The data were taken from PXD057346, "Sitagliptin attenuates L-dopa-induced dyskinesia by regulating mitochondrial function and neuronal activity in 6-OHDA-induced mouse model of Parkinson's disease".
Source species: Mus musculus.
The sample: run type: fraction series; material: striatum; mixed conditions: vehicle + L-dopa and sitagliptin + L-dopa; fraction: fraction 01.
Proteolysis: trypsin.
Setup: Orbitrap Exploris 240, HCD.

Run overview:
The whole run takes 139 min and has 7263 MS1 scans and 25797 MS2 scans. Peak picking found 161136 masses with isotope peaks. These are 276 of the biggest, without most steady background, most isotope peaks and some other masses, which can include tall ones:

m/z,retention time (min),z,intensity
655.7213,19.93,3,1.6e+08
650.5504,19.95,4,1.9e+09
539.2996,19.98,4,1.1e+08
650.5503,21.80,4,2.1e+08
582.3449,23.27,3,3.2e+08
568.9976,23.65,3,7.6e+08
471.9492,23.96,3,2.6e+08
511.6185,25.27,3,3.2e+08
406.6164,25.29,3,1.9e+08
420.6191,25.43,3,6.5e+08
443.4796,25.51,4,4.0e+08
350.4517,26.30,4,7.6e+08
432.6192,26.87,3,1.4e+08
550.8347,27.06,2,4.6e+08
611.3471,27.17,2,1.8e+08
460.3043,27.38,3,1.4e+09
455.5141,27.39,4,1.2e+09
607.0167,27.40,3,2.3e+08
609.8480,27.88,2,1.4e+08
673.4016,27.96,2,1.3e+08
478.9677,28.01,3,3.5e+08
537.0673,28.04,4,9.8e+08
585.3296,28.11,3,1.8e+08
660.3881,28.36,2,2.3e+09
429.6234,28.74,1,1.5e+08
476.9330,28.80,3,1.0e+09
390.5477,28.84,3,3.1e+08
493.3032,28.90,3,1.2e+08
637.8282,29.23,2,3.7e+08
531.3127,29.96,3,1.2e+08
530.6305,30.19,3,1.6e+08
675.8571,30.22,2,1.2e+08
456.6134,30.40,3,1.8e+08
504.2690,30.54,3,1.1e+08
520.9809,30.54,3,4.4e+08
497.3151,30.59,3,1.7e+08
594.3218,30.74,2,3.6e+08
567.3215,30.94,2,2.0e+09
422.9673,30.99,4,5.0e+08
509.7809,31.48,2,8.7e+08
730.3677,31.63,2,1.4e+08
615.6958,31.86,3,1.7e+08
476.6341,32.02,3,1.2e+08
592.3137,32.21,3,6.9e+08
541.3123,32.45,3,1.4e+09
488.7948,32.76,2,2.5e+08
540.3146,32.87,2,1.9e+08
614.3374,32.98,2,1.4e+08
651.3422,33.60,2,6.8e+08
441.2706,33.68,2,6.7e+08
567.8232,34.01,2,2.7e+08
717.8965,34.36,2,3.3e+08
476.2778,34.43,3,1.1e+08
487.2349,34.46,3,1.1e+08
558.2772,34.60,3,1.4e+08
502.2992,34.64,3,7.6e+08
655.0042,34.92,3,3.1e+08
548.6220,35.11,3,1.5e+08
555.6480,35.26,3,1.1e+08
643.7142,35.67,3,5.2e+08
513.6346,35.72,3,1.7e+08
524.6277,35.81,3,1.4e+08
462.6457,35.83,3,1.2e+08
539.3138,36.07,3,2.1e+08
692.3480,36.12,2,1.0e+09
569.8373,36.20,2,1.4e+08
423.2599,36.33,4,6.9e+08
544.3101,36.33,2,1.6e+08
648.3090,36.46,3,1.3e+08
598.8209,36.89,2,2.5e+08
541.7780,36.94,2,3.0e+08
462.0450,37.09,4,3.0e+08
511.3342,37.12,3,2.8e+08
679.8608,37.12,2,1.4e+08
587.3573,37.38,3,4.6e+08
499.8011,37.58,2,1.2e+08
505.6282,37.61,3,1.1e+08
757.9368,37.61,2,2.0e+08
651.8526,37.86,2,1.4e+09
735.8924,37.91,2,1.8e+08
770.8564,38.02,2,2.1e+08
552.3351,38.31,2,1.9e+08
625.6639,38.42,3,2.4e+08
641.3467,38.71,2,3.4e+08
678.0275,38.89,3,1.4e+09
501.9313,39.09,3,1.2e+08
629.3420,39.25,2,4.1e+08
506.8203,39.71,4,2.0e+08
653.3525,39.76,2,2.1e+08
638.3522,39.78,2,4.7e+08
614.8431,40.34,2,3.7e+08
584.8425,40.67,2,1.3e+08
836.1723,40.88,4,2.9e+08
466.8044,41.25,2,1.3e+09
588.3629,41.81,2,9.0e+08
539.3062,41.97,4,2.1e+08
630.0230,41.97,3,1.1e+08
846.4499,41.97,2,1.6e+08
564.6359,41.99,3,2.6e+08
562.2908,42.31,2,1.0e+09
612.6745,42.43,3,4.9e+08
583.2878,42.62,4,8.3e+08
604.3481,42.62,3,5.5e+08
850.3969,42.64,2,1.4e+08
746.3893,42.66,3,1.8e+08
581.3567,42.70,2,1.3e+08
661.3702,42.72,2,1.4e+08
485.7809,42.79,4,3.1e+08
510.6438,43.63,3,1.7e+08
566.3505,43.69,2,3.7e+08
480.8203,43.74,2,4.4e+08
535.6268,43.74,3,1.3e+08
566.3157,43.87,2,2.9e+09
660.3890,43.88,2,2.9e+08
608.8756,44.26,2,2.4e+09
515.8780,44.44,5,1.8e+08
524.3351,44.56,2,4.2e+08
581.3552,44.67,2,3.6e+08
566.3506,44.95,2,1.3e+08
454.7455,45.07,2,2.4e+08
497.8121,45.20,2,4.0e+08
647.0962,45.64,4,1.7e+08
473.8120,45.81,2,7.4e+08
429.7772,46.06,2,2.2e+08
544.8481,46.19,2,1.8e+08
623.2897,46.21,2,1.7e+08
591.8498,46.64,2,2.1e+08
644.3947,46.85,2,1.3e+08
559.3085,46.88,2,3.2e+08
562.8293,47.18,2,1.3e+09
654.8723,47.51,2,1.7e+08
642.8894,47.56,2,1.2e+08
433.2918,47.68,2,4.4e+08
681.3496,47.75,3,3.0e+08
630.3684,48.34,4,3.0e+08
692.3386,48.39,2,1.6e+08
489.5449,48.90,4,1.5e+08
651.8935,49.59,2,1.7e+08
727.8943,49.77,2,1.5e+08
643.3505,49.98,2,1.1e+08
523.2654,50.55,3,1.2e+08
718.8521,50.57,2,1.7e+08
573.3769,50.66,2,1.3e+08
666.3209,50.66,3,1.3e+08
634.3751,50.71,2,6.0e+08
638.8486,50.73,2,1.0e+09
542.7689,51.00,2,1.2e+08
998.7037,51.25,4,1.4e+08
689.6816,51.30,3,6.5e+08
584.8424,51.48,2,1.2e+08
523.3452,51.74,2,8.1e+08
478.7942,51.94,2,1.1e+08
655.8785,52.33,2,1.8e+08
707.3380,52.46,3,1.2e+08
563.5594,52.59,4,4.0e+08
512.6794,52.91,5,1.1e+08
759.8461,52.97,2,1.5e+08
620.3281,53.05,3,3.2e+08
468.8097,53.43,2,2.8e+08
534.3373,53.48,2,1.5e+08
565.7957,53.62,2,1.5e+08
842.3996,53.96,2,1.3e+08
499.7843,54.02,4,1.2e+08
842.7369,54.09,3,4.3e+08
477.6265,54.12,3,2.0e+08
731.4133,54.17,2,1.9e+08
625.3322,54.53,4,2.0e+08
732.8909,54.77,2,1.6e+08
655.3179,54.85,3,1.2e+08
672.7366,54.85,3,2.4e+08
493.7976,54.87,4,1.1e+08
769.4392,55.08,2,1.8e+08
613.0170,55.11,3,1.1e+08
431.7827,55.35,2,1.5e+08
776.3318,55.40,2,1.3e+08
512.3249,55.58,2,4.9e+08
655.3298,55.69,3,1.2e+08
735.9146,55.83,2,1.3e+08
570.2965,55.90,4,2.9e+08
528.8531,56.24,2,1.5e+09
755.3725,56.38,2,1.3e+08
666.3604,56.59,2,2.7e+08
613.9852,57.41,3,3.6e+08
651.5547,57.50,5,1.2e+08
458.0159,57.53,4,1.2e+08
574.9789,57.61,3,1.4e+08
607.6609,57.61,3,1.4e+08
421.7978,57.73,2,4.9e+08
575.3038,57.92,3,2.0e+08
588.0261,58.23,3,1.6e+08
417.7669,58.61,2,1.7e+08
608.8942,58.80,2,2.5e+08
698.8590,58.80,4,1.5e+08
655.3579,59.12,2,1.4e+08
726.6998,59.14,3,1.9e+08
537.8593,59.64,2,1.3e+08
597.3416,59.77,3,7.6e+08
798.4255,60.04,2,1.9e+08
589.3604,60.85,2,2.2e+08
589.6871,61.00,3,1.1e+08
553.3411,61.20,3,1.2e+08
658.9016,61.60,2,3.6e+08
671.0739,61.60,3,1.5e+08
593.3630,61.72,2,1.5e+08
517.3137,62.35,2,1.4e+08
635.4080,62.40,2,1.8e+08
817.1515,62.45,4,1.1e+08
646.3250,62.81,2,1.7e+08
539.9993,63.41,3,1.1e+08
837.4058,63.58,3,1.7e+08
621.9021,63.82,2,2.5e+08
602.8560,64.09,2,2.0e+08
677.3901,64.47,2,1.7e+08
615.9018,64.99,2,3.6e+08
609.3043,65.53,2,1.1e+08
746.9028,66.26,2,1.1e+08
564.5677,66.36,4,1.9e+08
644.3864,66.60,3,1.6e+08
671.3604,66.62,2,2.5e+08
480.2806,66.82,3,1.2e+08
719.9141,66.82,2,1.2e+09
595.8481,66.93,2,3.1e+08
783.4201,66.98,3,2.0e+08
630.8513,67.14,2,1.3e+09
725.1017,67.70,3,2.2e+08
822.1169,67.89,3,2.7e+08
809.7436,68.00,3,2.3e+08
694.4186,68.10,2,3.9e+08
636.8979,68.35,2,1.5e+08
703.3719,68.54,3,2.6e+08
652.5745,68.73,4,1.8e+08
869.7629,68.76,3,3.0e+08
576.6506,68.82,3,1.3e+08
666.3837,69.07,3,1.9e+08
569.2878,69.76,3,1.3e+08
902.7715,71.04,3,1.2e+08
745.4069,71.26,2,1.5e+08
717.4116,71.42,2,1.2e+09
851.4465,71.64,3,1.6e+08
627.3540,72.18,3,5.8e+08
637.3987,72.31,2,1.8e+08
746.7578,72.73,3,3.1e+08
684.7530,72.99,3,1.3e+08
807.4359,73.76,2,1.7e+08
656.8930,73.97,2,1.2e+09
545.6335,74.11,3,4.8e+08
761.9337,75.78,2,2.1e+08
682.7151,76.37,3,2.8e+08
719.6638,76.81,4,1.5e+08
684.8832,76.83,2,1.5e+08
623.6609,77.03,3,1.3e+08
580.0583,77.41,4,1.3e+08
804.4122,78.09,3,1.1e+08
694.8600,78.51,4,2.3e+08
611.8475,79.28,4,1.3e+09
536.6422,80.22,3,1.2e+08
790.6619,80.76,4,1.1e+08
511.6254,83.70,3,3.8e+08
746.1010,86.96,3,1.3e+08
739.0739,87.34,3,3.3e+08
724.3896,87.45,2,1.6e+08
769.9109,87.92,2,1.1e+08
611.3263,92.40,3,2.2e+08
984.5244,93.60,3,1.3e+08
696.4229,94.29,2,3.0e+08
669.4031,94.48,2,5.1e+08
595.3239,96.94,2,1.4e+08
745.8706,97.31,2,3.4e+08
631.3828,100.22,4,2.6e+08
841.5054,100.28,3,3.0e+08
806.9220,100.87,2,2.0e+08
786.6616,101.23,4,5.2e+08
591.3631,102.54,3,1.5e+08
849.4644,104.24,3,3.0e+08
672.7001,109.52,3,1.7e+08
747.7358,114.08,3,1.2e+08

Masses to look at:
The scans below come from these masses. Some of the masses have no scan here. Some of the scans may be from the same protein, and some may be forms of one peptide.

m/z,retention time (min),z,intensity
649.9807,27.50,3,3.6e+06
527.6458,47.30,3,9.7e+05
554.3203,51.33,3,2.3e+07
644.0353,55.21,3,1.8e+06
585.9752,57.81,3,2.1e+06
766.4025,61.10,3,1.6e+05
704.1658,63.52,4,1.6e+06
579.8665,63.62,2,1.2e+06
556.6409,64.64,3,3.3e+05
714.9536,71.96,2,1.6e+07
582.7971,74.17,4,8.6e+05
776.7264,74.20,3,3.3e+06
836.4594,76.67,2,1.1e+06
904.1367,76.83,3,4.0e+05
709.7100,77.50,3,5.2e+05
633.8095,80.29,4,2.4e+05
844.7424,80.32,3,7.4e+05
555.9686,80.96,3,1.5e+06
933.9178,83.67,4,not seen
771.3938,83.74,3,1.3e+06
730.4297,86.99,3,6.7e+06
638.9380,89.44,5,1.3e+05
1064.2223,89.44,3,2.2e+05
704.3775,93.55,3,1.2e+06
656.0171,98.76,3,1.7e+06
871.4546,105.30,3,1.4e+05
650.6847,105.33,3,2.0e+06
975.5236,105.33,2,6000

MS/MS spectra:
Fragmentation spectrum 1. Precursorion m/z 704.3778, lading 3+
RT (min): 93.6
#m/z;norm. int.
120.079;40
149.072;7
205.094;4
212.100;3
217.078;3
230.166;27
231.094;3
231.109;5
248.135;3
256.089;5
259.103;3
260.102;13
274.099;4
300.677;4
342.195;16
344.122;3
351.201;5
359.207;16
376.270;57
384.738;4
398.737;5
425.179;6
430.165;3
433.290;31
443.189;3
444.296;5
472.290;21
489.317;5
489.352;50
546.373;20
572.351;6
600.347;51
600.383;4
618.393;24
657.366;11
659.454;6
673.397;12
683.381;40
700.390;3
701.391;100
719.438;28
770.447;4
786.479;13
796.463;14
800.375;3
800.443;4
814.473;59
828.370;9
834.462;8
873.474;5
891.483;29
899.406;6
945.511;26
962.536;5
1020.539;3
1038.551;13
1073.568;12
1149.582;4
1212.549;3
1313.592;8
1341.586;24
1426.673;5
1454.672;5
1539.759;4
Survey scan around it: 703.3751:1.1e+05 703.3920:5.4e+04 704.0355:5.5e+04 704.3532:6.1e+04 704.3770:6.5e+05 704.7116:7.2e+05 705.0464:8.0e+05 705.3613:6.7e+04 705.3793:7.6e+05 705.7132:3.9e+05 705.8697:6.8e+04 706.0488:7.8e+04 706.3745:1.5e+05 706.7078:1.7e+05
Peak assignments:
376.270 y1
489.352 y2
618.393 y3
719.438 y4
834.462 y5
891.483 y6
1038.551 y7
359.207 b1
472.290 b2
600.347 b3
701.391 b4
814.473 b5
945.511 b6
1073.568 b7
600.383 y3-18
873.474 y6-18
1020.539 y7-18
1149.582 y8-17
683.381 b4-18
796.463 b5-18
444.296 a2
572.351 a3
673.397 a4
786.479 a5
205.094 internal FG
217.078 internal DT
231.094 internal TE
256.089 internal GDT-18
260.102 internal MQ
274.099 internal GDT
120.079 imm. F
230.166 intact tag
First choice: [+229.1629]-EIQTIMQFGDTEIK[+229.1629], high, 99%
Protein: Heat shock 70 kDa protein 12A (Hspa12a, Q8K0U4)

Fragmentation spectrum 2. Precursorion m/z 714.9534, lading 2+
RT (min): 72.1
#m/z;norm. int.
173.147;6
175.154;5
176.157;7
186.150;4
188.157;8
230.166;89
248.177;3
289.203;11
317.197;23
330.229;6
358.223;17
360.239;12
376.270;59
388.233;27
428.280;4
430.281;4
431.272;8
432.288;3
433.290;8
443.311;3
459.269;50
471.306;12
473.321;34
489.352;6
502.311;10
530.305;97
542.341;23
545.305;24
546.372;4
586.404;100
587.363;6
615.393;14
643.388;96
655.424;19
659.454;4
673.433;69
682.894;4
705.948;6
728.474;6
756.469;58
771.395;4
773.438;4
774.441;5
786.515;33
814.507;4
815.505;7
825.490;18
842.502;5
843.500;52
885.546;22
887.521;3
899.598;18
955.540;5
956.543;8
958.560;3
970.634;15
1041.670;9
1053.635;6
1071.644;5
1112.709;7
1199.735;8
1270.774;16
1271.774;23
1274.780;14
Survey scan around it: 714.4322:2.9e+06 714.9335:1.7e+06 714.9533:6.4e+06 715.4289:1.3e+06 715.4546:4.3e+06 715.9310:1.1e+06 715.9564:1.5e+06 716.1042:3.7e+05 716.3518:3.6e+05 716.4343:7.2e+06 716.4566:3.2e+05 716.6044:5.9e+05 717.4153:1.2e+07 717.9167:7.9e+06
Peak assignments:
376.270 y1
489.352 y2
586.404 y3
673.433 y4
786.515 y5
899.598 y6
970.634 y7
1041.670 y8
1112.709 y9
317.197 b1
388.233 b2
459.269 b3
530.305 b4
643.388 b5
756.469 b6
843.500 b7
1053.635 b9
655.424 y4-18
825.490 b7-18
289.203 a1
360.239 a2
431.272 a3
502.311 a4
615.393 a5
728.474 a6
815.505 a7
705.948 precursor-18^2
230.166 intact tag
First choice: [+229.1629]-SAAALLSPIK[+229.1629], high, 99%
Protein: 480-kDa ankyrinG (Ank3, W6PPR4)

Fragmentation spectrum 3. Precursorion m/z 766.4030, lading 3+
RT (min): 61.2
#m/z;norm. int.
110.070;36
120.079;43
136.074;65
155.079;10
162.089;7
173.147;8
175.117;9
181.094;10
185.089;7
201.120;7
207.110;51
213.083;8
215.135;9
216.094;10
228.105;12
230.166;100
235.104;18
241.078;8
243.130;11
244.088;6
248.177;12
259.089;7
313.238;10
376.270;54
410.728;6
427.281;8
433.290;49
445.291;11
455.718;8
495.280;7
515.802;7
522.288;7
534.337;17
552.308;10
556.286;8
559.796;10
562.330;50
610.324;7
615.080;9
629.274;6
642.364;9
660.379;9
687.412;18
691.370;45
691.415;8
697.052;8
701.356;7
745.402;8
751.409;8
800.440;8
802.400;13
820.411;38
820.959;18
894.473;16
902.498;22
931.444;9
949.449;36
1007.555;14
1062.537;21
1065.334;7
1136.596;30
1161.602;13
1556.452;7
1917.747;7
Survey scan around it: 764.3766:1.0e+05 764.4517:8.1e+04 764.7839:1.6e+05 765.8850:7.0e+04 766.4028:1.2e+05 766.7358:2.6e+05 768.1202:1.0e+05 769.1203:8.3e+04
Peak assignments:
376.270 y1
433.290 y2
562.330 y3
691.370 y4
820.411 y5
949.449 y6
1062.537 y7
1161.602 y8
235.104 b2
894.473 b6
1007.555 b7
1136.596 b8
802.400 y5-18
931.444 y6-18
495.280 b7-18^2
559.796 b8-18^2
207.110 a2
215.135 internal LE-28
216.094 internal SQ
241.078 internal EE-18
243.130 internal LE
259.089 internal EE
427.281 internal SK[+229.1629]-18
445.291 internal SK[+229.1629]
660.379 internal SQSK[+229.1629]
687.412 internal SK[+229.1629]LE
120.079 imm. F
230.166 intact tag
First choice: SFSQSK[+229.1629]LEVIEEEEGK[+229.1629], high, 99%
Protein: 480-kDa ankyrinG (Ank3, W6PPR4)

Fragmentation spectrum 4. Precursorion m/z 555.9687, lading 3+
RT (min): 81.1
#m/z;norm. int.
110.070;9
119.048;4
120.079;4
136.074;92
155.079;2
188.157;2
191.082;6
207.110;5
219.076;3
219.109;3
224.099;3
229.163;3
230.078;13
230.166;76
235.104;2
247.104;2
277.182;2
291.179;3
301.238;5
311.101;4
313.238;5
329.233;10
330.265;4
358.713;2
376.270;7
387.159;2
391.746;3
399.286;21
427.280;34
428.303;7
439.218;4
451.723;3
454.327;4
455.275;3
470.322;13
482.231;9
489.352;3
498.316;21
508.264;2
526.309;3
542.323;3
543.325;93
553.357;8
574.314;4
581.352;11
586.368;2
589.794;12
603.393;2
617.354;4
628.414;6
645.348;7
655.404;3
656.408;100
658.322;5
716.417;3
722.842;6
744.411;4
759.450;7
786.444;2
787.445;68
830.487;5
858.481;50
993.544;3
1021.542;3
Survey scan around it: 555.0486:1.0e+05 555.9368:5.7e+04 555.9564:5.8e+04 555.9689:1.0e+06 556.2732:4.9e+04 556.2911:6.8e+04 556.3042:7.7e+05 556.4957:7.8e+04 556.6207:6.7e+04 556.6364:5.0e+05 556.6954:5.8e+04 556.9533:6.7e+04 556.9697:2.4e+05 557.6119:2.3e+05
Peak assignments: none made
First choice: no reliable match

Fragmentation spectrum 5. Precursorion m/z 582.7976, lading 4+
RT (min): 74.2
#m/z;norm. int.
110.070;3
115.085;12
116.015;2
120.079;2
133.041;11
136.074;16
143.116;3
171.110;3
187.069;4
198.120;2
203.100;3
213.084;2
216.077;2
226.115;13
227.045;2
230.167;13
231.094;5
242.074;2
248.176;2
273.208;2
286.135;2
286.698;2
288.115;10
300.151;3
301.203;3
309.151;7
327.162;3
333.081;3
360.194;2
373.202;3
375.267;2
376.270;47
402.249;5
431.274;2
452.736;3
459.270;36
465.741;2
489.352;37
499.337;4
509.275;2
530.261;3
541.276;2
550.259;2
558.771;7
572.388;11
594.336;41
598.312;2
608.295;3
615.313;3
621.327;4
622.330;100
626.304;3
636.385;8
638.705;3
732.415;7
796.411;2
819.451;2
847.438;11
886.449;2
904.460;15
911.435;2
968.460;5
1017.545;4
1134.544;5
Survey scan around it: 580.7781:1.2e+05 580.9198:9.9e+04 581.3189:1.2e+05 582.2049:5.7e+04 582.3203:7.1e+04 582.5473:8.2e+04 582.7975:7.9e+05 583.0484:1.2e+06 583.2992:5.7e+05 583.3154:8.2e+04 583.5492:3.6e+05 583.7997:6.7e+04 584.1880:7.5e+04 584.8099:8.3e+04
Peak assignments:
376.270 y1
489.352 y2
636.385 y3
796.411 y4
911.435 y5
968.460 y6
541.276 y7^2
301.203 b1
402.249 b2
459.270 b3
622.330 b4
847.438 b6
1134.544 b9
572.388 y3-64
732.415 y4-64
904.460 y6-64
1017.545 y7-64
509.275 y7-64^2
273.208 a1
431.274 a3
594.336 a4
143.116 internal GL-28
171.110 internal GL
187.069 internal EG
198.120 internal PQ-28
203.100 internal TE-28
213.084 internal TE-18
226.115 internal PQ
231.094 internal TE
286.135 internal LGD
288.115 internal TEG
300.151 internal EGL
309.151 internal PQT-18
327.162 internal PQT
333.081 internal GDC[+57.0215]
626.304 internal PQTEGL
133.041 imm. C(cam)
136.074 imm. Y
230.167 intact tag
First choice: [+229.1629]-ATGYPQTEGLLGDC[+57.0215]M[+15.9949]LK[+229.1629], high, 99%
Protein: SH3-domain GRB2-like 3 (Sh3gl3, A0A0R4J0B8)

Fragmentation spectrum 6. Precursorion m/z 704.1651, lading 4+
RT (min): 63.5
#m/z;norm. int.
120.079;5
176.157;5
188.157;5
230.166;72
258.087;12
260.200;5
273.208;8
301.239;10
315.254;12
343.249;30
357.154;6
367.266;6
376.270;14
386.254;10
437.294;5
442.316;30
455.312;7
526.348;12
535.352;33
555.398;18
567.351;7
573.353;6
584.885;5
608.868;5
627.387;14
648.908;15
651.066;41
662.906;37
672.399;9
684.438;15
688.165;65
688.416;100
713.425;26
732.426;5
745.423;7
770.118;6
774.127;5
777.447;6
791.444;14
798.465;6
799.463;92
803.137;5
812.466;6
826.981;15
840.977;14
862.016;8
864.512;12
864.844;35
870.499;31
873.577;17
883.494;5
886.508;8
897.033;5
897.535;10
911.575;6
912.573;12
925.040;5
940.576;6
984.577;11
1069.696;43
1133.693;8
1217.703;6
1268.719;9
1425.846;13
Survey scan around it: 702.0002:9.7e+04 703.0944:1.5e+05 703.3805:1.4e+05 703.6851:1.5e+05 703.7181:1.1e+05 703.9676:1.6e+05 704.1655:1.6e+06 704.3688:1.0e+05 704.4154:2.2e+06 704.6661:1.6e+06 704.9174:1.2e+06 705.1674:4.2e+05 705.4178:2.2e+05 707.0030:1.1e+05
Peak assignments:
376.270 y1
367.266 y2^2
1133.693 y6
567.351 y6^2
745.423 y9^2
672.399 y12^3
343.249 b1
442.316 b2
555.398 b3
684.438 b4
799.463 b5
870.499 b6
662.906 b8^2
791.444 b10^2
840.977 b11^2
873.577 y4-64
1069.696 y6-64
535.352 y6-64^2
1425.846 y9-64
713.425 y9-64^2
315.254 a1
688.165 precursor-64^4
357.154 internal PC[+57.0215]V
526.348 internal APK[+229.1629]
230.166 intact tag
688.416 precursor-64^4 13C
First choice: [+229.1629]-LVIEDAPK[+229.1629]PC[+57.0215]VPVGM[+15.9949]K[+229.1629]K[+229.1629], high, 99%
Protein: 480-kDa ankyrinG (Ank3, W6PPR4)

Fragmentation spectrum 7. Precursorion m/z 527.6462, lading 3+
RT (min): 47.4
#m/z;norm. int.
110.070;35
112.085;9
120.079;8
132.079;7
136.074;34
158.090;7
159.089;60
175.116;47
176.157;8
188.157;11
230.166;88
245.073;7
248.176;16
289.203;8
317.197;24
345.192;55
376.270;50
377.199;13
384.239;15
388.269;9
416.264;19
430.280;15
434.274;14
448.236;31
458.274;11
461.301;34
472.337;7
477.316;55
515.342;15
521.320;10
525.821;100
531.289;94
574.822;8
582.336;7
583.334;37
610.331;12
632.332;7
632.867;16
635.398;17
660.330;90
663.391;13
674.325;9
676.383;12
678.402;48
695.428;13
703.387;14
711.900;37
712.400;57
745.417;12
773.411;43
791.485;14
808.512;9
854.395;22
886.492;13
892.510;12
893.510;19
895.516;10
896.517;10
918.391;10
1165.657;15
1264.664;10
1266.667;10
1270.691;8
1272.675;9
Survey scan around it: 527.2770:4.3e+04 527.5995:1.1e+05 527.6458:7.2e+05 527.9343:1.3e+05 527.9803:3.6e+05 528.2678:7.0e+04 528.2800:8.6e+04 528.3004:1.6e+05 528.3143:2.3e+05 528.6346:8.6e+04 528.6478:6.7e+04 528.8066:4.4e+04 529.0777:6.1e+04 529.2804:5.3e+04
Peak assignments:
175.116 y1
695.428 y3
808.512 y4
461.301 y5^2
525.821 y6^2
1165.657 y7
583.334 y7^2
632.867 y8^2
317.197 b1
416.264 b2
531.289 b3
660.330 b4
773.411 b5
886.492 b6
158.090 y1-17
515.342 y2-17
678.402 y3-17
791.485 y4-17
574.822 y7-17^2
289.203 a1
388.269 a2
632.332 a4
745.417 a5
245.073 internal N[+0.9840]E
521.320 internal YK[+229.1629]
112.085 imm. R-17
136.074 imm. Y
230.166 intact tag
First choice: [+229.1629]-SVN[+0.9840]ELIYK[+229.1629]R, high, 99%
Protein: Large ribosomal subunit protein uL30 (Rpl7, P14148)

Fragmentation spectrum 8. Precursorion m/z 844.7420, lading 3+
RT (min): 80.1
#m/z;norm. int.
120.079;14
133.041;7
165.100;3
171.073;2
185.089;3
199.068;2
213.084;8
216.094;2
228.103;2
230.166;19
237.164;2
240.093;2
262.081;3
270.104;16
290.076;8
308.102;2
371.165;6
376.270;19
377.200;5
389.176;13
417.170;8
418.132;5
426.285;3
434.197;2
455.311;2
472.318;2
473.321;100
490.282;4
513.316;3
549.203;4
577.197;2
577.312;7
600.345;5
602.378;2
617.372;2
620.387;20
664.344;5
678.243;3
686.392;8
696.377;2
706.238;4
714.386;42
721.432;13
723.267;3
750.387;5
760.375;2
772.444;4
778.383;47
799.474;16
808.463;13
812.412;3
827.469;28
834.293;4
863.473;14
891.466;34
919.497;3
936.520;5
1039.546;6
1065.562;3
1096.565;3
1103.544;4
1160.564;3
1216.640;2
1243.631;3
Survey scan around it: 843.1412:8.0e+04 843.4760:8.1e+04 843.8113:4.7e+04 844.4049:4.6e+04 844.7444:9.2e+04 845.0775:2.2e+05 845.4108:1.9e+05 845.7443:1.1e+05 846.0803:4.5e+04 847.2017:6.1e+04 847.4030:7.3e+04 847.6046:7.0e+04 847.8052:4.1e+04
Peak assignments:
376.270 y1
473.321 y2
237.164 y2^2
620.387 y3
721.432 y4
808.463 y5
936.520 y6
1065.562 y7
377.200 b1
490.282 b2
577.312 b3
664.344 b4
778.383 b5
891.466 b6
1103.544 b8
1160.564 b9
455.311 y2-18
602.378 y3-18
919.497 y6-17
426.285 b2-64
513.316 b3-64
600.345 b4-64
714.386 b5-64
760.375 b5-18
827.469 b6-64
1039.546 b8-64
1096.565 b9-64
1243.631 b10-64
750.387 a5
863.473 a6
185.089 internal PD-28
213.084 internal PD
216.094 internal QS
262.081 internal C[+57.0215]E-28
270.104 internal PDG
290.076 internal C[+57.0215]E
308.102 internal FC[+57.0215]
417.170 internal PDGF
418.132 internal C[+57.0215]EQ
577.197 internal PDGFC[+57.0215]
706.238 internal PDGFC[+57.0215]E
120.079 imm. F
133.041 imm. C(cam)
230.166 intact tag
First choice: [+229.1629]-M[+15.9949]LSSNIPDGFC[+57.0215]EQSTFPK[+229.1629], high, 99%
Protein: 480-kDa ankyrinG (Ank3, W6PPR4)

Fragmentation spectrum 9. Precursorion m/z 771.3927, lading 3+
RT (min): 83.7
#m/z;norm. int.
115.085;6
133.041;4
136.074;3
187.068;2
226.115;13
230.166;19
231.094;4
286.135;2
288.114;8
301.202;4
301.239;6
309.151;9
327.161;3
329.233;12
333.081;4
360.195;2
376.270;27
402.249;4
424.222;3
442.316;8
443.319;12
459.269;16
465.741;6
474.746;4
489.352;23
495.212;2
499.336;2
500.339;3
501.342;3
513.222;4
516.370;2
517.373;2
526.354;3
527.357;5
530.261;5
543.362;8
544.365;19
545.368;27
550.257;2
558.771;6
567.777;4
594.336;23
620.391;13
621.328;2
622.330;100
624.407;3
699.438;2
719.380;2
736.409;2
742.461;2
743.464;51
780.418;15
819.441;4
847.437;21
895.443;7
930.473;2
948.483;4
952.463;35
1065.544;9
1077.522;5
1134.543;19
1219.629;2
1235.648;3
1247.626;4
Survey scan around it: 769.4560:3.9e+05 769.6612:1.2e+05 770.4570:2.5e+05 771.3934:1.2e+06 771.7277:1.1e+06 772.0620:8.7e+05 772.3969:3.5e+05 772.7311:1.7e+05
Against scan 5, the neutral mass is about 16.01 Da lighter. Recurring here: that scan's b1, b2, b3, b4, b6, b9, y1 and y2. Shifted by that mass: that scan's y3 to 620.391, y4 to 780.418, y5 to 895.443, y6 to 952.463.
Peak assignments:
376.270 y1
489.352 y2
620.391 y3
780.418 y4
895.443 y5
952.463 y6
1065.544 y7
1235.648 y9
301.202 b1
402.249 b2
459.269 b3
622.330 b4
719.380 b5
847.437 b6
948.483 b7
1077.522 b8
1134.543 b9
1247.626 b10
930.473 b7-18
594.336 a4
819.441 a6
1219.629 a10
187.068 internal EG
226.115 internal PQ
231.094 internal TE
286.135 internal LGD
288.114 internal TEG
309.151 internal PQT-18
327.161 internal PQT
333.081 internal GDC[+57.0215]
513.222 internal PQTEG
133.041 imm. C(cam)
136.074 imm. Y
230.166 intact tag
First choice: [+229.1629]-ATGYPQTEGLLGDC[+57.0215]MLK[+229.1629], high, 99%
Protein: SH3-domain GRB2-like 3 (Sh3gl3, A0A0R4J0B8)

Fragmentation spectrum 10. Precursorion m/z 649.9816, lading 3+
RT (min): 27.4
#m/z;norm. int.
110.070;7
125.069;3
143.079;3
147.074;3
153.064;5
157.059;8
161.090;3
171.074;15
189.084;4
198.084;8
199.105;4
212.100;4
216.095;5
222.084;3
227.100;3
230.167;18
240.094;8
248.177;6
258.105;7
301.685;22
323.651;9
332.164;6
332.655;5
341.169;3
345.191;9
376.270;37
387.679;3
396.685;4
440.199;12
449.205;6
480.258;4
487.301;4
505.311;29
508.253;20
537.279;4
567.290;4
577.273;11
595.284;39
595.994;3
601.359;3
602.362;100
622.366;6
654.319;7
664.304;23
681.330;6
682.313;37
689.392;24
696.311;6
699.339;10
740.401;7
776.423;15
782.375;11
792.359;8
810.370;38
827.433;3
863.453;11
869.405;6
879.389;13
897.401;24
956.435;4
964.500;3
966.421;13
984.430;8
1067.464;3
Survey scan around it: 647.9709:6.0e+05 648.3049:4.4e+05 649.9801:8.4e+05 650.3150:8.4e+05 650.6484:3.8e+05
Peak assignments:
376.270 y1
505.311 y2
602.362 y3
301.685 y3^2
689.392 y4
776.423 y5
863.453 y6
964.500 y7
345.191 b1
508.253 b2
595.284 b3
682.313 b4
810.370 b5
897.401 b6
984.430 b7
487.301 y2-18
577.273 b3-18
664.304 b4-18
792.359 b5-18
879.389 b6-18
966.421 b7-18
1067.464 b8-18
480.258 a2
567.290 a3
654.319 a4
782.375 a5
869.405 a6
956.435 a7
161.090 internal ST-28
171.074 internal ST-18
189.084 internal ST
198.084 internal SQ-18
199.105 internal PE-28
216.095 internal SQ
227.100 internal PE
230.167 intact tag
First choice: [+229.1629]-DYSSQSSTSSSPEK[+229.1629], high, 99%
Protein: 480-kDa ankyrinG (Ank3, W6PPR4)

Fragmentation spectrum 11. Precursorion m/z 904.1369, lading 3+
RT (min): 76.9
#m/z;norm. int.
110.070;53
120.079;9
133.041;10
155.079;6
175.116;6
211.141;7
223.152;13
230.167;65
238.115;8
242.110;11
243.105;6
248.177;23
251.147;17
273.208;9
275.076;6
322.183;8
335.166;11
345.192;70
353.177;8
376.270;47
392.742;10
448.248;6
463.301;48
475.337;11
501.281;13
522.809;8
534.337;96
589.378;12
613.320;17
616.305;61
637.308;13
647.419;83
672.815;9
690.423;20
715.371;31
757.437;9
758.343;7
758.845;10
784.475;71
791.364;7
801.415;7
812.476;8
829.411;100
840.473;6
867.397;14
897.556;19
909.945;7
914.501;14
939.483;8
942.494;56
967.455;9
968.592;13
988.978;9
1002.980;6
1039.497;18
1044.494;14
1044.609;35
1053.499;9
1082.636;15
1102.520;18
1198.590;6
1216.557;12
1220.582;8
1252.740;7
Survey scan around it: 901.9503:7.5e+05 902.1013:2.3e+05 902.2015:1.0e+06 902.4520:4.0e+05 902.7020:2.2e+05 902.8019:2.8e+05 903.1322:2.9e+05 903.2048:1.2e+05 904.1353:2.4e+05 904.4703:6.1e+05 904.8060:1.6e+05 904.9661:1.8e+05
Peak assignments:
376.270 y1
463.301 y2
534.337 y3
647.419 y4
784.475 y5
392.742 y5^2
897.556 y6
968.592 y7
1082.636 y8
1252.740 y10
345.192 b1
501.281 b3
616.305 b4
715.371 b5
829.411 b6
942.494 b7
1102.520 b8
1216.557 b9
223.152 y2-18^2
801.415 a6
914.501 a7
243.105 internal NQ
251.147 internal LH
275.076 internal C[+57.0215]N
322.183 internal ALH
110.070 imm. H
133.041 imm. C(cam)
230.167 intact tag
First choice: [+229.1629]-N[+0.9840]GVDVNIC[+57.0215]NQNGLNALHLASK[+229.1629], high, 99%
Protein: 480-kDa ankyrinG (Ank3, W6PPR4)

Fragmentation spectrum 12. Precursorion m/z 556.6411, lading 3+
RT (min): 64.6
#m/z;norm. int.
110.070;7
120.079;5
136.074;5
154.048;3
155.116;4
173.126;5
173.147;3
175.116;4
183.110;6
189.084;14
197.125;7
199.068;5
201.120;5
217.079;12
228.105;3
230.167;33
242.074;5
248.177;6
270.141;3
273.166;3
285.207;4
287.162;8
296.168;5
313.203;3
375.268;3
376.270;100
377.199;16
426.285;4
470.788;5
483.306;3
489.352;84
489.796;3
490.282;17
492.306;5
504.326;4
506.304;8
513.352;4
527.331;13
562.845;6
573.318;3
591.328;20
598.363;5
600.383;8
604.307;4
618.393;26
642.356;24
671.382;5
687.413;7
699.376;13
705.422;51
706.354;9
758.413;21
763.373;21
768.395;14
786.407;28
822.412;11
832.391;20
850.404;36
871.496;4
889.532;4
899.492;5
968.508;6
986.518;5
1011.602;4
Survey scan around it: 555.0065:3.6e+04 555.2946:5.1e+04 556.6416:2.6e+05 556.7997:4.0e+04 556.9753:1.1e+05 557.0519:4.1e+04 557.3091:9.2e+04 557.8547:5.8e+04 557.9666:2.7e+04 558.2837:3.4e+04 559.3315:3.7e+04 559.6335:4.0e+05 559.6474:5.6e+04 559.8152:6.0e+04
Peak assignments:
376.270 y1
489.352 y2
618.393 y3
705.422 y4
377.199 b1
490.282 b2
591.328 b3
706.354 b4
763.373 b5
850.404 b6
600.383 y3-18
687.413 y4-18
426.285 b2-64
527.331 b3-64
573.318 b3-18
642.356 b4-64
699.376 b5-64
786.407 b6-64
832.391 b6-18
899.492 b7-64
986.518 b8-64
822.412 a6
173.126 internal SL-28
183.110 internal SL-18
189.084 internal TN[+0.9840]-28
199.068 internal TN[+0.9840]-18
201.120 internal SL
217.079 internal TN[+0.9840]
230.167 intact tag
First choice: [+229.1629]-M[+15.9949]LTN[+0.9840]GSLSEIK[+229.1629], high, 99%
Protein: 480-kDa ankyrinG (Ank3, W6PPR4)

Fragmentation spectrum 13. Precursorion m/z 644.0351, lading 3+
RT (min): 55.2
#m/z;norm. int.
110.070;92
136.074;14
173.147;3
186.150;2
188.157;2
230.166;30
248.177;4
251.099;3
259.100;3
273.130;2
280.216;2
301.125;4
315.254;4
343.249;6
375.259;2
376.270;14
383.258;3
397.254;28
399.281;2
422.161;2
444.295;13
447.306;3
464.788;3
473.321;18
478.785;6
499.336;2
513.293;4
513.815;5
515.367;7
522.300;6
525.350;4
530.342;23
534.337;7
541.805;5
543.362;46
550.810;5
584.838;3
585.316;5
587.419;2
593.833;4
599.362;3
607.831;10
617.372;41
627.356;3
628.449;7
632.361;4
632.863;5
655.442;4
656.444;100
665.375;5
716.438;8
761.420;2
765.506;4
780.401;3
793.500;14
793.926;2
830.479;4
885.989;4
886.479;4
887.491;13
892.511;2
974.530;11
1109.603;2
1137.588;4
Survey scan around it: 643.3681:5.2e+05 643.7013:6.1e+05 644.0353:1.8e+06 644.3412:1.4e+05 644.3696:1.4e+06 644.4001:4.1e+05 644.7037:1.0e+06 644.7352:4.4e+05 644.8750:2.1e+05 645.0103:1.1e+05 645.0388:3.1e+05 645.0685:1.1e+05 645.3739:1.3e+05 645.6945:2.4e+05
Peak assignments:
376.270 y1
473.321 y2
530.342 y3
617.372 y4
716.438 y5
830.479 y6
974.530 y8
1137.588 y9
343.249 b1
444.295 b2
543.362 b3
656.444 b4
793.500 b5
397.254 b5^2
478.785 b6^2
522.300 b7^2
550.810 b8^2
607.831 b9^2
599.362 y4-18
525.350 b3-18
513.293 b7-18^2
541.805 b8-18^2
315.254 a1
515.367 a3
628.449 a4
765.506 a5
251.099 internal YS
259.100 internal SGN
273.130 internal HY-28
301.125 internal HY
422.161 internal YSGN
110.070 imm. H
136.074 imm. Y
230.166 intact tag
First choice: [+229.1629]-LTVLHYSGNVSGPK[+229.1629], high, 99%
Protein: 480-kDa ankyrinG (Ank3, W6PPR4)

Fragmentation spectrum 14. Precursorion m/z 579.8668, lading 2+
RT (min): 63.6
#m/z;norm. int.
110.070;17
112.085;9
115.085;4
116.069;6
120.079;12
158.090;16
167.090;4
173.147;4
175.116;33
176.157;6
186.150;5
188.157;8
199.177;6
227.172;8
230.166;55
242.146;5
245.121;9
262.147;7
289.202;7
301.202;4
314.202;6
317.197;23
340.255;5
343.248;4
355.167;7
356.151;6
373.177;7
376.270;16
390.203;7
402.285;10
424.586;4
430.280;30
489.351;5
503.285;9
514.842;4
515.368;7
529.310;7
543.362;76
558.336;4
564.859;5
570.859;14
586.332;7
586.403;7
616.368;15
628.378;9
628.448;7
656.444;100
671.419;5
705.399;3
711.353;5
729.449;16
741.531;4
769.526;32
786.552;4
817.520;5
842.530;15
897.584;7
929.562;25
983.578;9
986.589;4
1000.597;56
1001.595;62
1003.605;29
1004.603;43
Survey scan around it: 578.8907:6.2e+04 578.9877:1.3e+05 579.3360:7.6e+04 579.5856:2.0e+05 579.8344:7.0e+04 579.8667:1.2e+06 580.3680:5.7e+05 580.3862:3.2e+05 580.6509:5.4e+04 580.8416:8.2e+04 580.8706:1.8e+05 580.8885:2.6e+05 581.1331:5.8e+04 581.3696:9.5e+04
Peak assignments:
175.116 y1
262.147 y2
390.203 y3
503.285 y4
616.368 y5
729.449 y6
842.530 y7
317.197 b1
430.280 b2
543.362 b3
656.444 b4
769.526 b5
897.584 b6
158.090 y1-17
245.121 y2-17
373.177 y3-17
289.202 a1
402.285 a2
515.368 a3
628.448 a4
741.531 a5
570.859 precursor-18^2
199.177 internal LL-28
227.172 internal LL
242.146 internal IQ
340.255 internal LLL
112.085 imm. R-17
230.166 intact tag
First choice: [+229.1629]-SLLLIQSR, high, 99%
Protein: Protein phosphatase EYA3 (Eya3, P97480)

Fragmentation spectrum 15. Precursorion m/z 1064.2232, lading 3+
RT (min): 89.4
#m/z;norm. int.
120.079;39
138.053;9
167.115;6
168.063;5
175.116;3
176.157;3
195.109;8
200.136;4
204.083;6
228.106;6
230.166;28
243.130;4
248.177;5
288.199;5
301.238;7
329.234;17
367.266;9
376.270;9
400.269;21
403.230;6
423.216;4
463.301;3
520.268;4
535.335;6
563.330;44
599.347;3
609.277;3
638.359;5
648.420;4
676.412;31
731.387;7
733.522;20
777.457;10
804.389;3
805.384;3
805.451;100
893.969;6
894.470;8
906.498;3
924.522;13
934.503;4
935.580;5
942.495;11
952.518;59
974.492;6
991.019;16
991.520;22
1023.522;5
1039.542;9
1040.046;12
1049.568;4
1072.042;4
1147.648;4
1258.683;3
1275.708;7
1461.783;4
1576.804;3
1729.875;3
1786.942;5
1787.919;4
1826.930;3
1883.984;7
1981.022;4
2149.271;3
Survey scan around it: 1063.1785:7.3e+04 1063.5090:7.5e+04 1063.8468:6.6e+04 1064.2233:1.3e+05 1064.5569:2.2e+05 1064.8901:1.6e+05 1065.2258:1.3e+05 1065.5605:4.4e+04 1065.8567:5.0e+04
Peak assignments:
376.270 y1
733.522 y2
367.266 y2^2
935.580 y4
974.492 y13^2
329.234 b1
400.269 b2
563.330 b3
676.412 b4
805.451 b5
952.518 b6
1049.568 b7
1147.648 y6-64
1275.708 y7-64
1576.804 y10-64
1883.984 y13-64
942.495 y13-64^2
1981.022 y14-64
934.503 b6-18
301.238 a1
535.335 a3
648.420 a4
777.457 a5
924.522 a6
167.115 internal PP-28
195.109 internal PP
243.130 internal IE
423.216 internal PPLD
520.268 internal PPPLD
599.347 internal PPPPPL
609.277 internal PPLDAD
120.079 imm. F
230.166 intact tag
First choice: [+229.1629]-VAYIEFPPPPPLDADQM[+15.9949]ESDK[+229.1629]K[+229.1629], high, 99%
Protein: 480-kDa ankyrinG (Ank3, W6PPR4)

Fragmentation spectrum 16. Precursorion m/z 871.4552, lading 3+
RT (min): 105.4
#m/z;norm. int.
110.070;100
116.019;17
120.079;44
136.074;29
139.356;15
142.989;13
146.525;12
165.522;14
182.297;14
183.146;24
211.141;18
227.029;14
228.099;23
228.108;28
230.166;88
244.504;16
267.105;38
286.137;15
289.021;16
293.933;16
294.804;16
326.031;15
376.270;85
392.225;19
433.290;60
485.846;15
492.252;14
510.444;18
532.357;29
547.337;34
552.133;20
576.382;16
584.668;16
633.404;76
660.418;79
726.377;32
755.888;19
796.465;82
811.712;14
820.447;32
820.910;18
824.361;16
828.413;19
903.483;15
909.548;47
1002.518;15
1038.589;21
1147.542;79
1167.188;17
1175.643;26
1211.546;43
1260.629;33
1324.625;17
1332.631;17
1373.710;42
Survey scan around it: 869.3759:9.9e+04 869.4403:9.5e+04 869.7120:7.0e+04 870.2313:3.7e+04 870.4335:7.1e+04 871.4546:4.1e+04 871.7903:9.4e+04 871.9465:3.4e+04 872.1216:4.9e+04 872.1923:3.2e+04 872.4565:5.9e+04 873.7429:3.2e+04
Peak assignments:
376.270 y1
433.290 y2
532.357 y3
633.404 y4
796.465 y5
909.548 y6
1038.589 y7
1175.643 y8
547.337 b3
660.418 b4
820.447 b5
1211.546 b8
1324.625 b9
903.483 b6-64
1147.542 b8-64
1260.629 b9-64
1373.710 b10-64
267.105 internal HE
552.133 internal C[+57.0215]M[+15.9949]ED
110.070 imm. H
120.079 imm. F
136.074 imm. Y
230.166 intact tag
First choice: [+229.1629]-FGIIC[+57.0215]M[+15.9949]EDLIHEIYTVGK[+229.1629], high, 99%
Protein: Large ribosomal subunit protein uL30 (Rpl7, P14148)

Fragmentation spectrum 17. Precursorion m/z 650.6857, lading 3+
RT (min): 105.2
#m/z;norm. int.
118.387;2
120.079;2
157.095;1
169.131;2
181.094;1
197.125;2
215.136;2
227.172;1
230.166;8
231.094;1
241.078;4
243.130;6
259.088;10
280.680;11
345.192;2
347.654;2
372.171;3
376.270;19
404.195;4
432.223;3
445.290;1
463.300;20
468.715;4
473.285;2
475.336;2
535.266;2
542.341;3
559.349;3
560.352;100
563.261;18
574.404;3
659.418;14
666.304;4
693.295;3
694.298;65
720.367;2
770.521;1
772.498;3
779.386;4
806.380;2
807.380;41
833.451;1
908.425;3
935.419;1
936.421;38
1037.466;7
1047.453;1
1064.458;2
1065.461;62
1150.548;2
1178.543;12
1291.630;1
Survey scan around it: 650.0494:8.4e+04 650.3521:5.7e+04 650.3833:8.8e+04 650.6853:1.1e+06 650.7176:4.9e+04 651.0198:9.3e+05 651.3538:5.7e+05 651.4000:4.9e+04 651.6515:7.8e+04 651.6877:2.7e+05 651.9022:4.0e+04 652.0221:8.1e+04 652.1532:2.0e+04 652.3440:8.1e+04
Peak assignments:
376.270 y1
463.300 y2
560.352 y3
280.680 y3^2
659.418 y4
772.498 y5
345.192 b1
432.223 b2
563.261 b3
694.298 b4
807.380 b5
936.421 b6
1065.461 b7
1178.543 b8
1291.630 b9
445.290 y2-18
542.341 y3-18
1047.453 b7-18
535.266 a3
666.304 a4
779.386 a5
908.425 a6
1037.466 a7
1150.548 a8
169.131 internal VP-28
197.125 internal VP
215.136 internal IE-28
227.172 internal LL
231.094 internal EE-28
241.078 internal EE-18
243.130 internal IE
259.088 internal EE
372.171 internal IEE
230.166 intact tag
First choice: [+229.1629]-DSMMIEELLVPSK[+229.1629], high, 99%
Protein: 480-kDa ankyrinG (Ank3, W6PPR4)
Likely also present: [+229.1629]-EM[+15.9949]LTLPTFPVVVK[+229.1629], charge 3, m/z 650.05; its peaks: y2 475.336, y3 574.404, b4 720.367, y5 770.521, b5 833.451

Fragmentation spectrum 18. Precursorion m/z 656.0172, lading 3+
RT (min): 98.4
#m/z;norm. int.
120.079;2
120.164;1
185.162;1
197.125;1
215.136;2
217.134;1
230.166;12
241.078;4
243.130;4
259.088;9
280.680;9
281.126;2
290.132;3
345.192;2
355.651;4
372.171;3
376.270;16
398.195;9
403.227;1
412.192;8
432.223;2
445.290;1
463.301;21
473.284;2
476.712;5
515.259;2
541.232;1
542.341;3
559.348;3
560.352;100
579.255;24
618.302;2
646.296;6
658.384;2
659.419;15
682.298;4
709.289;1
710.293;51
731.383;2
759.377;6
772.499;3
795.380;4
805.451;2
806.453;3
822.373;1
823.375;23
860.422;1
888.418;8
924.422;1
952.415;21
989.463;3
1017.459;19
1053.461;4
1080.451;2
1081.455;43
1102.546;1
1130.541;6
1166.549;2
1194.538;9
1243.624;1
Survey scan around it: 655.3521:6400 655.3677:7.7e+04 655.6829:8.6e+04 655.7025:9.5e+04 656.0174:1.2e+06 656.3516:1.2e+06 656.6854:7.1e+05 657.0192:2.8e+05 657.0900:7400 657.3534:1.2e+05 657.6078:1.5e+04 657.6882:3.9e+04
Compared with scan 17, the neutral mass is about 15.99 Da heavier. Recurring here: scan 17's b1, b2, y1, y2, y3, y3^2, y4 and y5. Moved by the same mass: that scan's b3 to 579.255, b4 to 710.293, b5 to 823.375, b6 to 952.415, b7 to 1081.455.
Peak assignments:
376.270 y1
463.301 y2
560.352 y3
280.680 y3^2
659.419 y4
772.499 y5
345.192 b1
432.223 b2
579.255 b3
710.293 b4
823.375 b5
952.415 b6
1081.455 b7
1194.538 b8
445.290 y2-18
542.341 y3-18
515.259 b3-64
646.296 b4-64
759.377 b5-64
888.418 b6-64
1017.459 b7-64
1130.541 b8-64
1243.624 b9-64
682.298 a4
795.380 a5
924.422 a6
1053.461 a7
1166.549 a8
197.125 internal VP
215.136 internal IE-28
241.078 internal EE-18
243.130 internal IE
259.088 internal EE
372.171 internal IEE
230.166 intact tag
First choice: [+229.1629]-DSM[+15.9949]MIEELLVPSK[+229.1629], high, 99%
Protein: 480-kDa ankyrinG (Ank3, W6PPR4)

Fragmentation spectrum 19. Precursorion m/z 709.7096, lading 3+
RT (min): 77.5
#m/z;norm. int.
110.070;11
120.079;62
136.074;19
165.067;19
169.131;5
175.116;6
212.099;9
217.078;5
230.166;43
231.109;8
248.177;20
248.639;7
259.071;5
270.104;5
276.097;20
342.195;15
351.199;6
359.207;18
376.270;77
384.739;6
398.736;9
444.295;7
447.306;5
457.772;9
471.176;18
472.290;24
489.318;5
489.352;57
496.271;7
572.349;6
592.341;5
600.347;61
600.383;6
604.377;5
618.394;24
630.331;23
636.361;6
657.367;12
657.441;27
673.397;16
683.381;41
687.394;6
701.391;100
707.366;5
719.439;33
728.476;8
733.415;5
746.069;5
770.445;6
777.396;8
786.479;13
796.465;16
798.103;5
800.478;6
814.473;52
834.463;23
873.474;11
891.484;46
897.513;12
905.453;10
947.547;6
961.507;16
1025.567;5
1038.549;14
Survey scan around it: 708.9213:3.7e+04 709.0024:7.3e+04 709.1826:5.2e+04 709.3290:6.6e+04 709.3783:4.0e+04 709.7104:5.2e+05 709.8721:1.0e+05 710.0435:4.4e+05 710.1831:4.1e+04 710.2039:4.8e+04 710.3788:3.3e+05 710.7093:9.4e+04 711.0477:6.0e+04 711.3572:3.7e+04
Against scan 1, the neutral mass is about 16.00 Da heavier. The peaks in common include scan 1's b5, y1, y2, y3, y4, y5, y6 and y7. Shifted by that mass: scan 1's b6 to 961.507.
Peak assignments:
376.270 y1
489.352 y2
618.394 y3
719.439 y4
834.463 y5
891.484 y6
1038.549 y7
359.207 b1
472.290 b2
600.347 b3
701.391 b4
814.473 b5
961.507 b6
600.383 y3-18
873.474 y6-18
683.381 b4-18
796.465 b5-18
897.513 b6-64
1025.567 b7-64
444.295 a2
572.349 a3
673.397 a4
786.479 a5
217.078 internal DT
276.097 internal M[+15.9949]Q
120.079 imm. F
230.166 intact tag
First choice: [+229.1629]-EIQTIM[+15.9949]QFGDTEIK[+229.1629], high, 99%
Protein: Heat shock 70 kDa protein 12A (Hspa12a, Q8K0U4)

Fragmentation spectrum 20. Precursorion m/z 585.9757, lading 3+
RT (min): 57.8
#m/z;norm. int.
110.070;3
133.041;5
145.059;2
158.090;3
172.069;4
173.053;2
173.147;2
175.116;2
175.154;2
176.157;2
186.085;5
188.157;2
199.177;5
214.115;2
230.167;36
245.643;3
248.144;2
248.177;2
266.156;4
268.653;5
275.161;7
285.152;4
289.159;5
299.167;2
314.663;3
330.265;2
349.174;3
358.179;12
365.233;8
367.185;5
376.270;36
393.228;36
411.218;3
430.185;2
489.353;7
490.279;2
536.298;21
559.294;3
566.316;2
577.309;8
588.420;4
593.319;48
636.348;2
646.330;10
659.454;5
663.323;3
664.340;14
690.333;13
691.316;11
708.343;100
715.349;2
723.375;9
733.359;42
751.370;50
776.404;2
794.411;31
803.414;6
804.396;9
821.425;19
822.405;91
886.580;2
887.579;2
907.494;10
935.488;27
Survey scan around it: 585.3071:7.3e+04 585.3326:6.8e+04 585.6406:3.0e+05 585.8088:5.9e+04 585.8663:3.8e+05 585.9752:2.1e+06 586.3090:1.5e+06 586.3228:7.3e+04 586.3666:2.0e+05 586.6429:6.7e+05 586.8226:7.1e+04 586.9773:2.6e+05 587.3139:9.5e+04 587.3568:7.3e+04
Peak assignments:
376.270 y1
536.298 y2
268.653 y2^2
593.319 y3
708.343 y4
821.425 y5
411.218 y5^2
393.228 b1
490.279 b2
577.309 b3
664.340 b4
751.370 b5
822.405 b6
935.488 b7
690.333 y4-18
691.316 y4-17
559.294 b3-18
646.330 b4-18
733.359 b5-18
804.396 b6-18
365.233 a1
636.348 a4
723.375 a5
794.411 a6
907.494 a7
145.059 internal N[+0.9840]G-28
173.053 internal N[+0.9840]G
430.185 internal PSSSA
133.041 imm. C(cam)
230.167 intact tag
First choice: [+229.1629]-YPSSSALIN[+0.9840]GC[+57.0215]K[+229.1629], fairly high, 90%
Protein: 480-kDa ankyrinG (Ank3, W6PPR4)

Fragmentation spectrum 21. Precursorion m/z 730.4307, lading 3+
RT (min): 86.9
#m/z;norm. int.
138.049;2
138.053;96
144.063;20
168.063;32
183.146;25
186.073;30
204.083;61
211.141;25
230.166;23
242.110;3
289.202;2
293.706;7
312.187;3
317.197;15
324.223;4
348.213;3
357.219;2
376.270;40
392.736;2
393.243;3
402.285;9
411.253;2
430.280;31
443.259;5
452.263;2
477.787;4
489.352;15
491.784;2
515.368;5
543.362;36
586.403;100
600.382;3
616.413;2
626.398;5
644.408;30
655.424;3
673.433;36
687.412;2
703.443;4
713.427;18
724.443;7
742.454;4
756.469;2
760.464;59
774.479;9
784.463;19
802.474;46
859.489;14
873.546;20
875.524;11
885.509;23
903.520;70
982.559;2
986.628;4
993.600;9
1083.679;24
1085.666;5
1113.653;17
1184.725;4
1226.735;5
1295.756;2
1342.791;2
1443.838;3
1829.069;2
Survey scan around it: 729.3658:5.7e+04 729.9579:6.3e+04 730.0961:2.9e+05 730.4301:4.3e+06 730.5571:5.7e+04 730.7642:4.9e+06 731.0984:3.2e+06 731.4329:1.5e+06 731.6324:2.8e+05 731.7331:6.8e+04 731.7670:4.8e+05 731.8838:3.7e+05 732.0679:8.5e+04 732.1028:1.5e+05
Peak assignments:
376.270 y1
489.352 y2
586.403 y3
293.706 y3^2
673.433 y4
760.464 y5
873.546 y6
986.628 y7
1083.679 y8
1184.725 y9
1342.791 y11
1443.838 y12
317.197 b1
430.280 b2
543.362 b3
644.408 b4
802.474 b6
903.520 b7
1113.653 b9
1226.735 b10
655.424 y4-18
742.454 y5-18
626.398 b4-18
713.427 b5-18
784.463 b6-18
885.509 b7-18
982.559 b8-18
1295.756 b11-18
289.202 a1
402.285 a2
515.368 a3
616.413 a4
774.479 a6
875.524 a7
138.053 ox HexNAc fragment
144.063 ox HexNAc fragment
168.063 ox HexNAc-2H2O
186.073 ox HexNAc-H2O
204.083 ox HexNAc
993.600 Y0^2
183.146 internal PL-28
211.141 internal PL
312.187 internal TPL
324.223 internal PLI
411.253 internal PLIS
230.166 intact tag
First choice: [+229.1629]-SIITSATPLISSPLK[+229.1629] with O-linked sugar of composition HexNAc1 (+203.079 Da); the site is not settled, fairly high, 90%
Protein: 480-kDa ankyrinG (Ank3, W6PPR4)

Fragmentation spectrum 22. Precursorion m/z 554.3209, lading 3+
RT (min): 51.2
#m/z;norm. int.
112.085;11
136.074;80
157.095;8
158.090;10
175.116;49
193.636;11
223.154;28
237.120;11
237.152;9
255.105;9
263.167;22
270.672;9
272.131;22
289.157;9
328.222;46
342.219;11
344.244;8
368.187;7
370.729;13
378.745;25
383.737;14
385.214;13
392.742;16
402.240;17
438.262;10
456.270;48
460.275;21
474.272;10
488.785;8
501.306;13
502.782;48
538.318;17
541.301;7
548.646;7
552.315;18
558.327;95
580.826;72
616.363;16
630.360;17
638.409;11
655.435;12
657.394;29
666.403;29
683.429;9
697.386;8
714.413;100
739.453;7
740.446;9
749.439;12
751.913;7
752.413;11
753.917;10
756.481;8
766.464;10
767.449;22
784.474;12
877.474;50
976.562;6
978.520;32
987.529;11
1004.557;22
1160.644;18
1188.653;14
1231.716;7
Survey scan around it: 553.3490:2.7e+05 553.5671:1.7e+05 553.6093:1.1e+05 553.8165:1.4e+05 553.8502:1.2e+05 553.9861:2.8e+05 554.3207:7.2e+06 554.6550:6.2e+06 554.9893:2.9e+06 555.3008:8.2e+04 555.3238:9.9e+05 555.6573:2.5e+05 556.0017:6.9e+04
Peak assignments:
175.116 y1
289.157 y2
402.240 y3
501.306 y4
558.327 y5
657.394 y6
714.413 y7
877.474 y8
978.520 y9
1188.653 y11
193.636 b1^2
237.152 b2^2
683.429 b4
342.219 b4^2
784.474 b5
392.742 b5^2
474.272 b6^2
1004.557 b7
502.782 b7^2
552.315 b8^2
1160.644 b9
580.826 b9^2
630.360 b10^2
158.090 y1-17
272.131 y2-17
385.214 y3-17
541.301 y5-17
697.386 y7-17
456.270 b2-17
666.403 b4-17
766.464 b5-18
767.449 b5-17
383.737 b5-18^2
987.529 b7-17
655.435 a4
756.481 a5
976.562 a7
548.646 precursor-17^3
157.095 internal GV
112.085 imm. R-17
136.074 imm. Y
First choice: [+229.1629]-RSPLTYGVGVLNR, high, 99%
Protein: Heat shock 70 kDa protein 12A (Hspa12a, Q8K0U4) (or a close relative)

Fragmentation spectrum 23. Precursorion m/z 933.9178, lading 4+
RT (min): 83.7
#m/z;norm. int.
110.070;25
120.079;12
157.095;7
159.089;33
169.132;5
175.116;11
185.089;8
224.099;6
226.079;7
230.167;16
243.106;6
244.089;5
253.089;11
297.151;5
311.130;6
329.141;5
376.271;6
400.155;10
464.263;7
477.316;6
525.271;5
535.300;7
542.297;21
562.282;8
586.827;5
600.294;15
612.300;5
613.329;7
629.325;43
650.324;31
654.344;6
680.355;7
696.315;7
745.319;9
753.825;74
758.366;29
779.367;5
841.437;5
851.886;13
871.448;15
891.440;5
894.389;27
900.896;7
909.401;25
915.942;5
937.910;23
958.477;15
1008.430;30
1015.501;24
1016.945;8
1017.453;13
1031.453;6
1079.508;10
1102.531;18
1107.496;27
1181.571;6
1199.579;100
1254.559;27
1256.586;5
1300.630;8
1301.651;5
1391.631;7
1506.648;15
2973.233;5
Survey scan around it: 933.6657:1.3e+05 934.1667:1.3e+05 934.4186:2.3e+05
Peak assignments:
175.116 y1
542.297 y5
629.325 y6
758.366 y7
871.448 y8
958.477 y9
1015.501 y10
1102.531 y11
1199.579 y12
600.294 y12^2
1300.630 y13
464.263 b2
535.300 b3
650.324 b4
779.367 b5
894.389 b6
1008.430 b7
1107.496 b8
1254.559 b9
1391.631 b10
696.315 b10^2
1506.648 b11
753.825 b11^2
851.886 b13^2
909.401 b14^2
937.910 b15^2
525.271 y5-17
612.300 y6-17
1181.571 y12-18
745.319 b11-17^2
1079.508 a8
157.095 internal PS-28
185.089 internal PS
226.079 internal NE-18
243.106 internal QN
244.089 internal NE
253.089 internal HD
297.151 internal PAQ
329.141 internal N[+0.9840]NV
400.155 internal FHD
110.070 imm. H
120.079 imm. F
159.089 imm. W
230.167 intact tag
First choice: [+229.1629]-SFADEN[+0.9840]NVFHDPVDGWQNETPSGSLESPAQAR via the M+1 peak, medium, 70% or [+229.1629]-SFADEN[+0.9840]NVFHDPVDGWQN[+0.9840]ETPSGSLESPAQAR, very low, 15%
Protein: 480-kDa ankyrinG (Ank3, W6PPR4)

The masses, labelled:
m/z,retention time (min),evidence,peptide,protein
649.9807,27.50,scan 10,[+229.1629]-DYSSQSSTSSSPEK[+229.1629],Ank3
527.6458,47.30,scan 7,[+229.1629]-SVN[+0.9840]ELIYK[+229.1629]R,Rpl7
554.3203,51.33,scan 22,[+229.1629]-RSPLTYGVGVLNR,Hspa12a (or a close relative)
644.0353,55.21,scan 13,[+229.1629]-LTVLHYSGNVSGPK[+229.1629],Ank3
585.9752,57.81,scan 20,[+229.1629]-YPSSSALIN[+0.9840]GC[+57.0215]K[+229.1629],Ank3
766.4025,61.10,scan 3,SFSQSK[+229.1629]LEVIEEEEGK[+229.1629],Ank3
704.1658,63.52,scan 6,[+229.1629]-LVIEDAPK[+229.1629]PC[+57.0215]VPVGM[+15.9949]K[+229.1629]K[+229.1629],Ank3
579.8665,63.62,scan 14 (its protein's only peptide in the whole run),[+229.1629]-SLLLIQSR,Eya3 (rests on one peptide)
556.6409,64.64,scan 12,[+229.1629]-M[+15.9949]LTN[+0.9840]GSLSEIK[+229.1629],Ank3
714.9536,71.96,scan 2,[+229.1629]-SAAALLSPIK[+229.1629],Ank3
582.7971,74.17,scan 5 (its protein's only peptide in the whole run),[+229.1629]-ATGYPQTEGLLGDC[+57.0215]M[+15.9949]LK[+229.1629],Sh3gl3 (rests on one peptide)
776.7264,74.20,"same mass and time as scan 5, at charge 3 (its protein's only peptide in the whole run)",[+229.1629]-ATGYPQTEGLLGDC[+57.0215]M[+15.9949]LK[+229.1629],Sh3gl3 (rests on one peptide)
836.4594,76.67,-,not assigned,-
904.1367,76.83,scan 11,[+229.1629]-N[+0.9840]GVDVNIC[+57.0215]NQNGLNALHLASK[+229.1629],Ank3
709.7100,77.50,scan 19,[+229.1629]-EIQTIM[+15.9949]QFGDTEIK[+229.1629],Hspa12a
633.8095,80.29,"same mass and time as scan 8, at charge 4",[+229.1629]-M[+15.9949]LSSNIPDGFC[+57.0215]EQSTFPK[+229.1629],Ank3
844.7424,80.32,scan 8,[+229.1629]-M[+15.9949]LSSNIPDGFC[+57.0215]EQSTFPK[+229.1629],Ank3
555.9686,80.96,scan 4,not assigned,-
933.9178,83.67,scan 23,[+229.1629]-SFADEN[+0.9840]NVFHDPVDGWQNETPSGSLESPAQAR via the M+1 peak (modification uncertain),Ank3
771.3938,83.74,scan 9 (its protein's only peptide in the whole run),[+229.1629]-ATGYPQTEGLLGDC[+57.0215]MLK[+229.1629],Sh3gl3 (rests on one peptide)
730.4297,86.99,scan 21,"[+229.1629]-SIITSATPLISSPLK[+229.1629], carrying O-linked sugar of composition HexNAc1 (+203.079 Da) at an undetermined site",Ank3
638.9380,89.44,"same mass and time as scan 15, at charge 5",[+229.1629]-VAYIEFPPPPPLDADQM[+15.9949]ESDK[+229.1629]K[+229.1629],Ank3
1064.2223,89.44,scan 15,[+229.1629]-VAYIEFPPPPPLDADQM[+15.9949]ESDK[+229.1629]K[+229.1629],Ank3
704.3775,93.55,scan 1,[+229.1629]-EIQTIMQFGDTEIK[+229.1629],Hspa12a
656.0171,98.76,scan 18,[+229.1629]-DSM[+15.9949]MIEELLVPSK[+229.1629],Ank3
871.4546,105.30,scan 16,[+229.1629]-FGIIC[+57.0215]M[+15.9949]EDLIHEIYTVGK[+229.1629],Rpl7
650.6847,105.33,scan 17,[+229.1629]-DSMMIEELLVPSK[+229.1629],Ank3
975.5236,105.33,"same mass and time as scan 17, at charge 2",[+229.1629]-DSMMIEELLVPSK[+229.1629],Ank3

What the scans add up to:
- Scans 1, 19 and 22: 2 peptides of Heat shock 70 kDa protein 12A (Hspa12a, Q8K0U4). These scans cover residues 532-544 and 641-654 of its 675 residues. 1 of the peptides could also come from a close relative.
- Scans 2, 3, 6, 8, 10, 11, 12, 13, 15, 17, 18, 20, 21 and 23: 13 peptides of 480-kDa ankyrinG (Ank3, W6PPR4). These scans cover residues 63-83, 933-945, 1661-1675, 1724-1735, 1847-1856, 2529-2542, 2610-2623, 2897-2907, 2960-2977, 3223-3244, 3429-3444, 4140-4171 and 4269-4285 of its 4332 residues.
- Scans 7 and 16: 2 peptides of Large ribosomal subunit protein uL30 (Rpl7, P14148). These scans cover residues 171-179 and 204-221 of its 270 residues.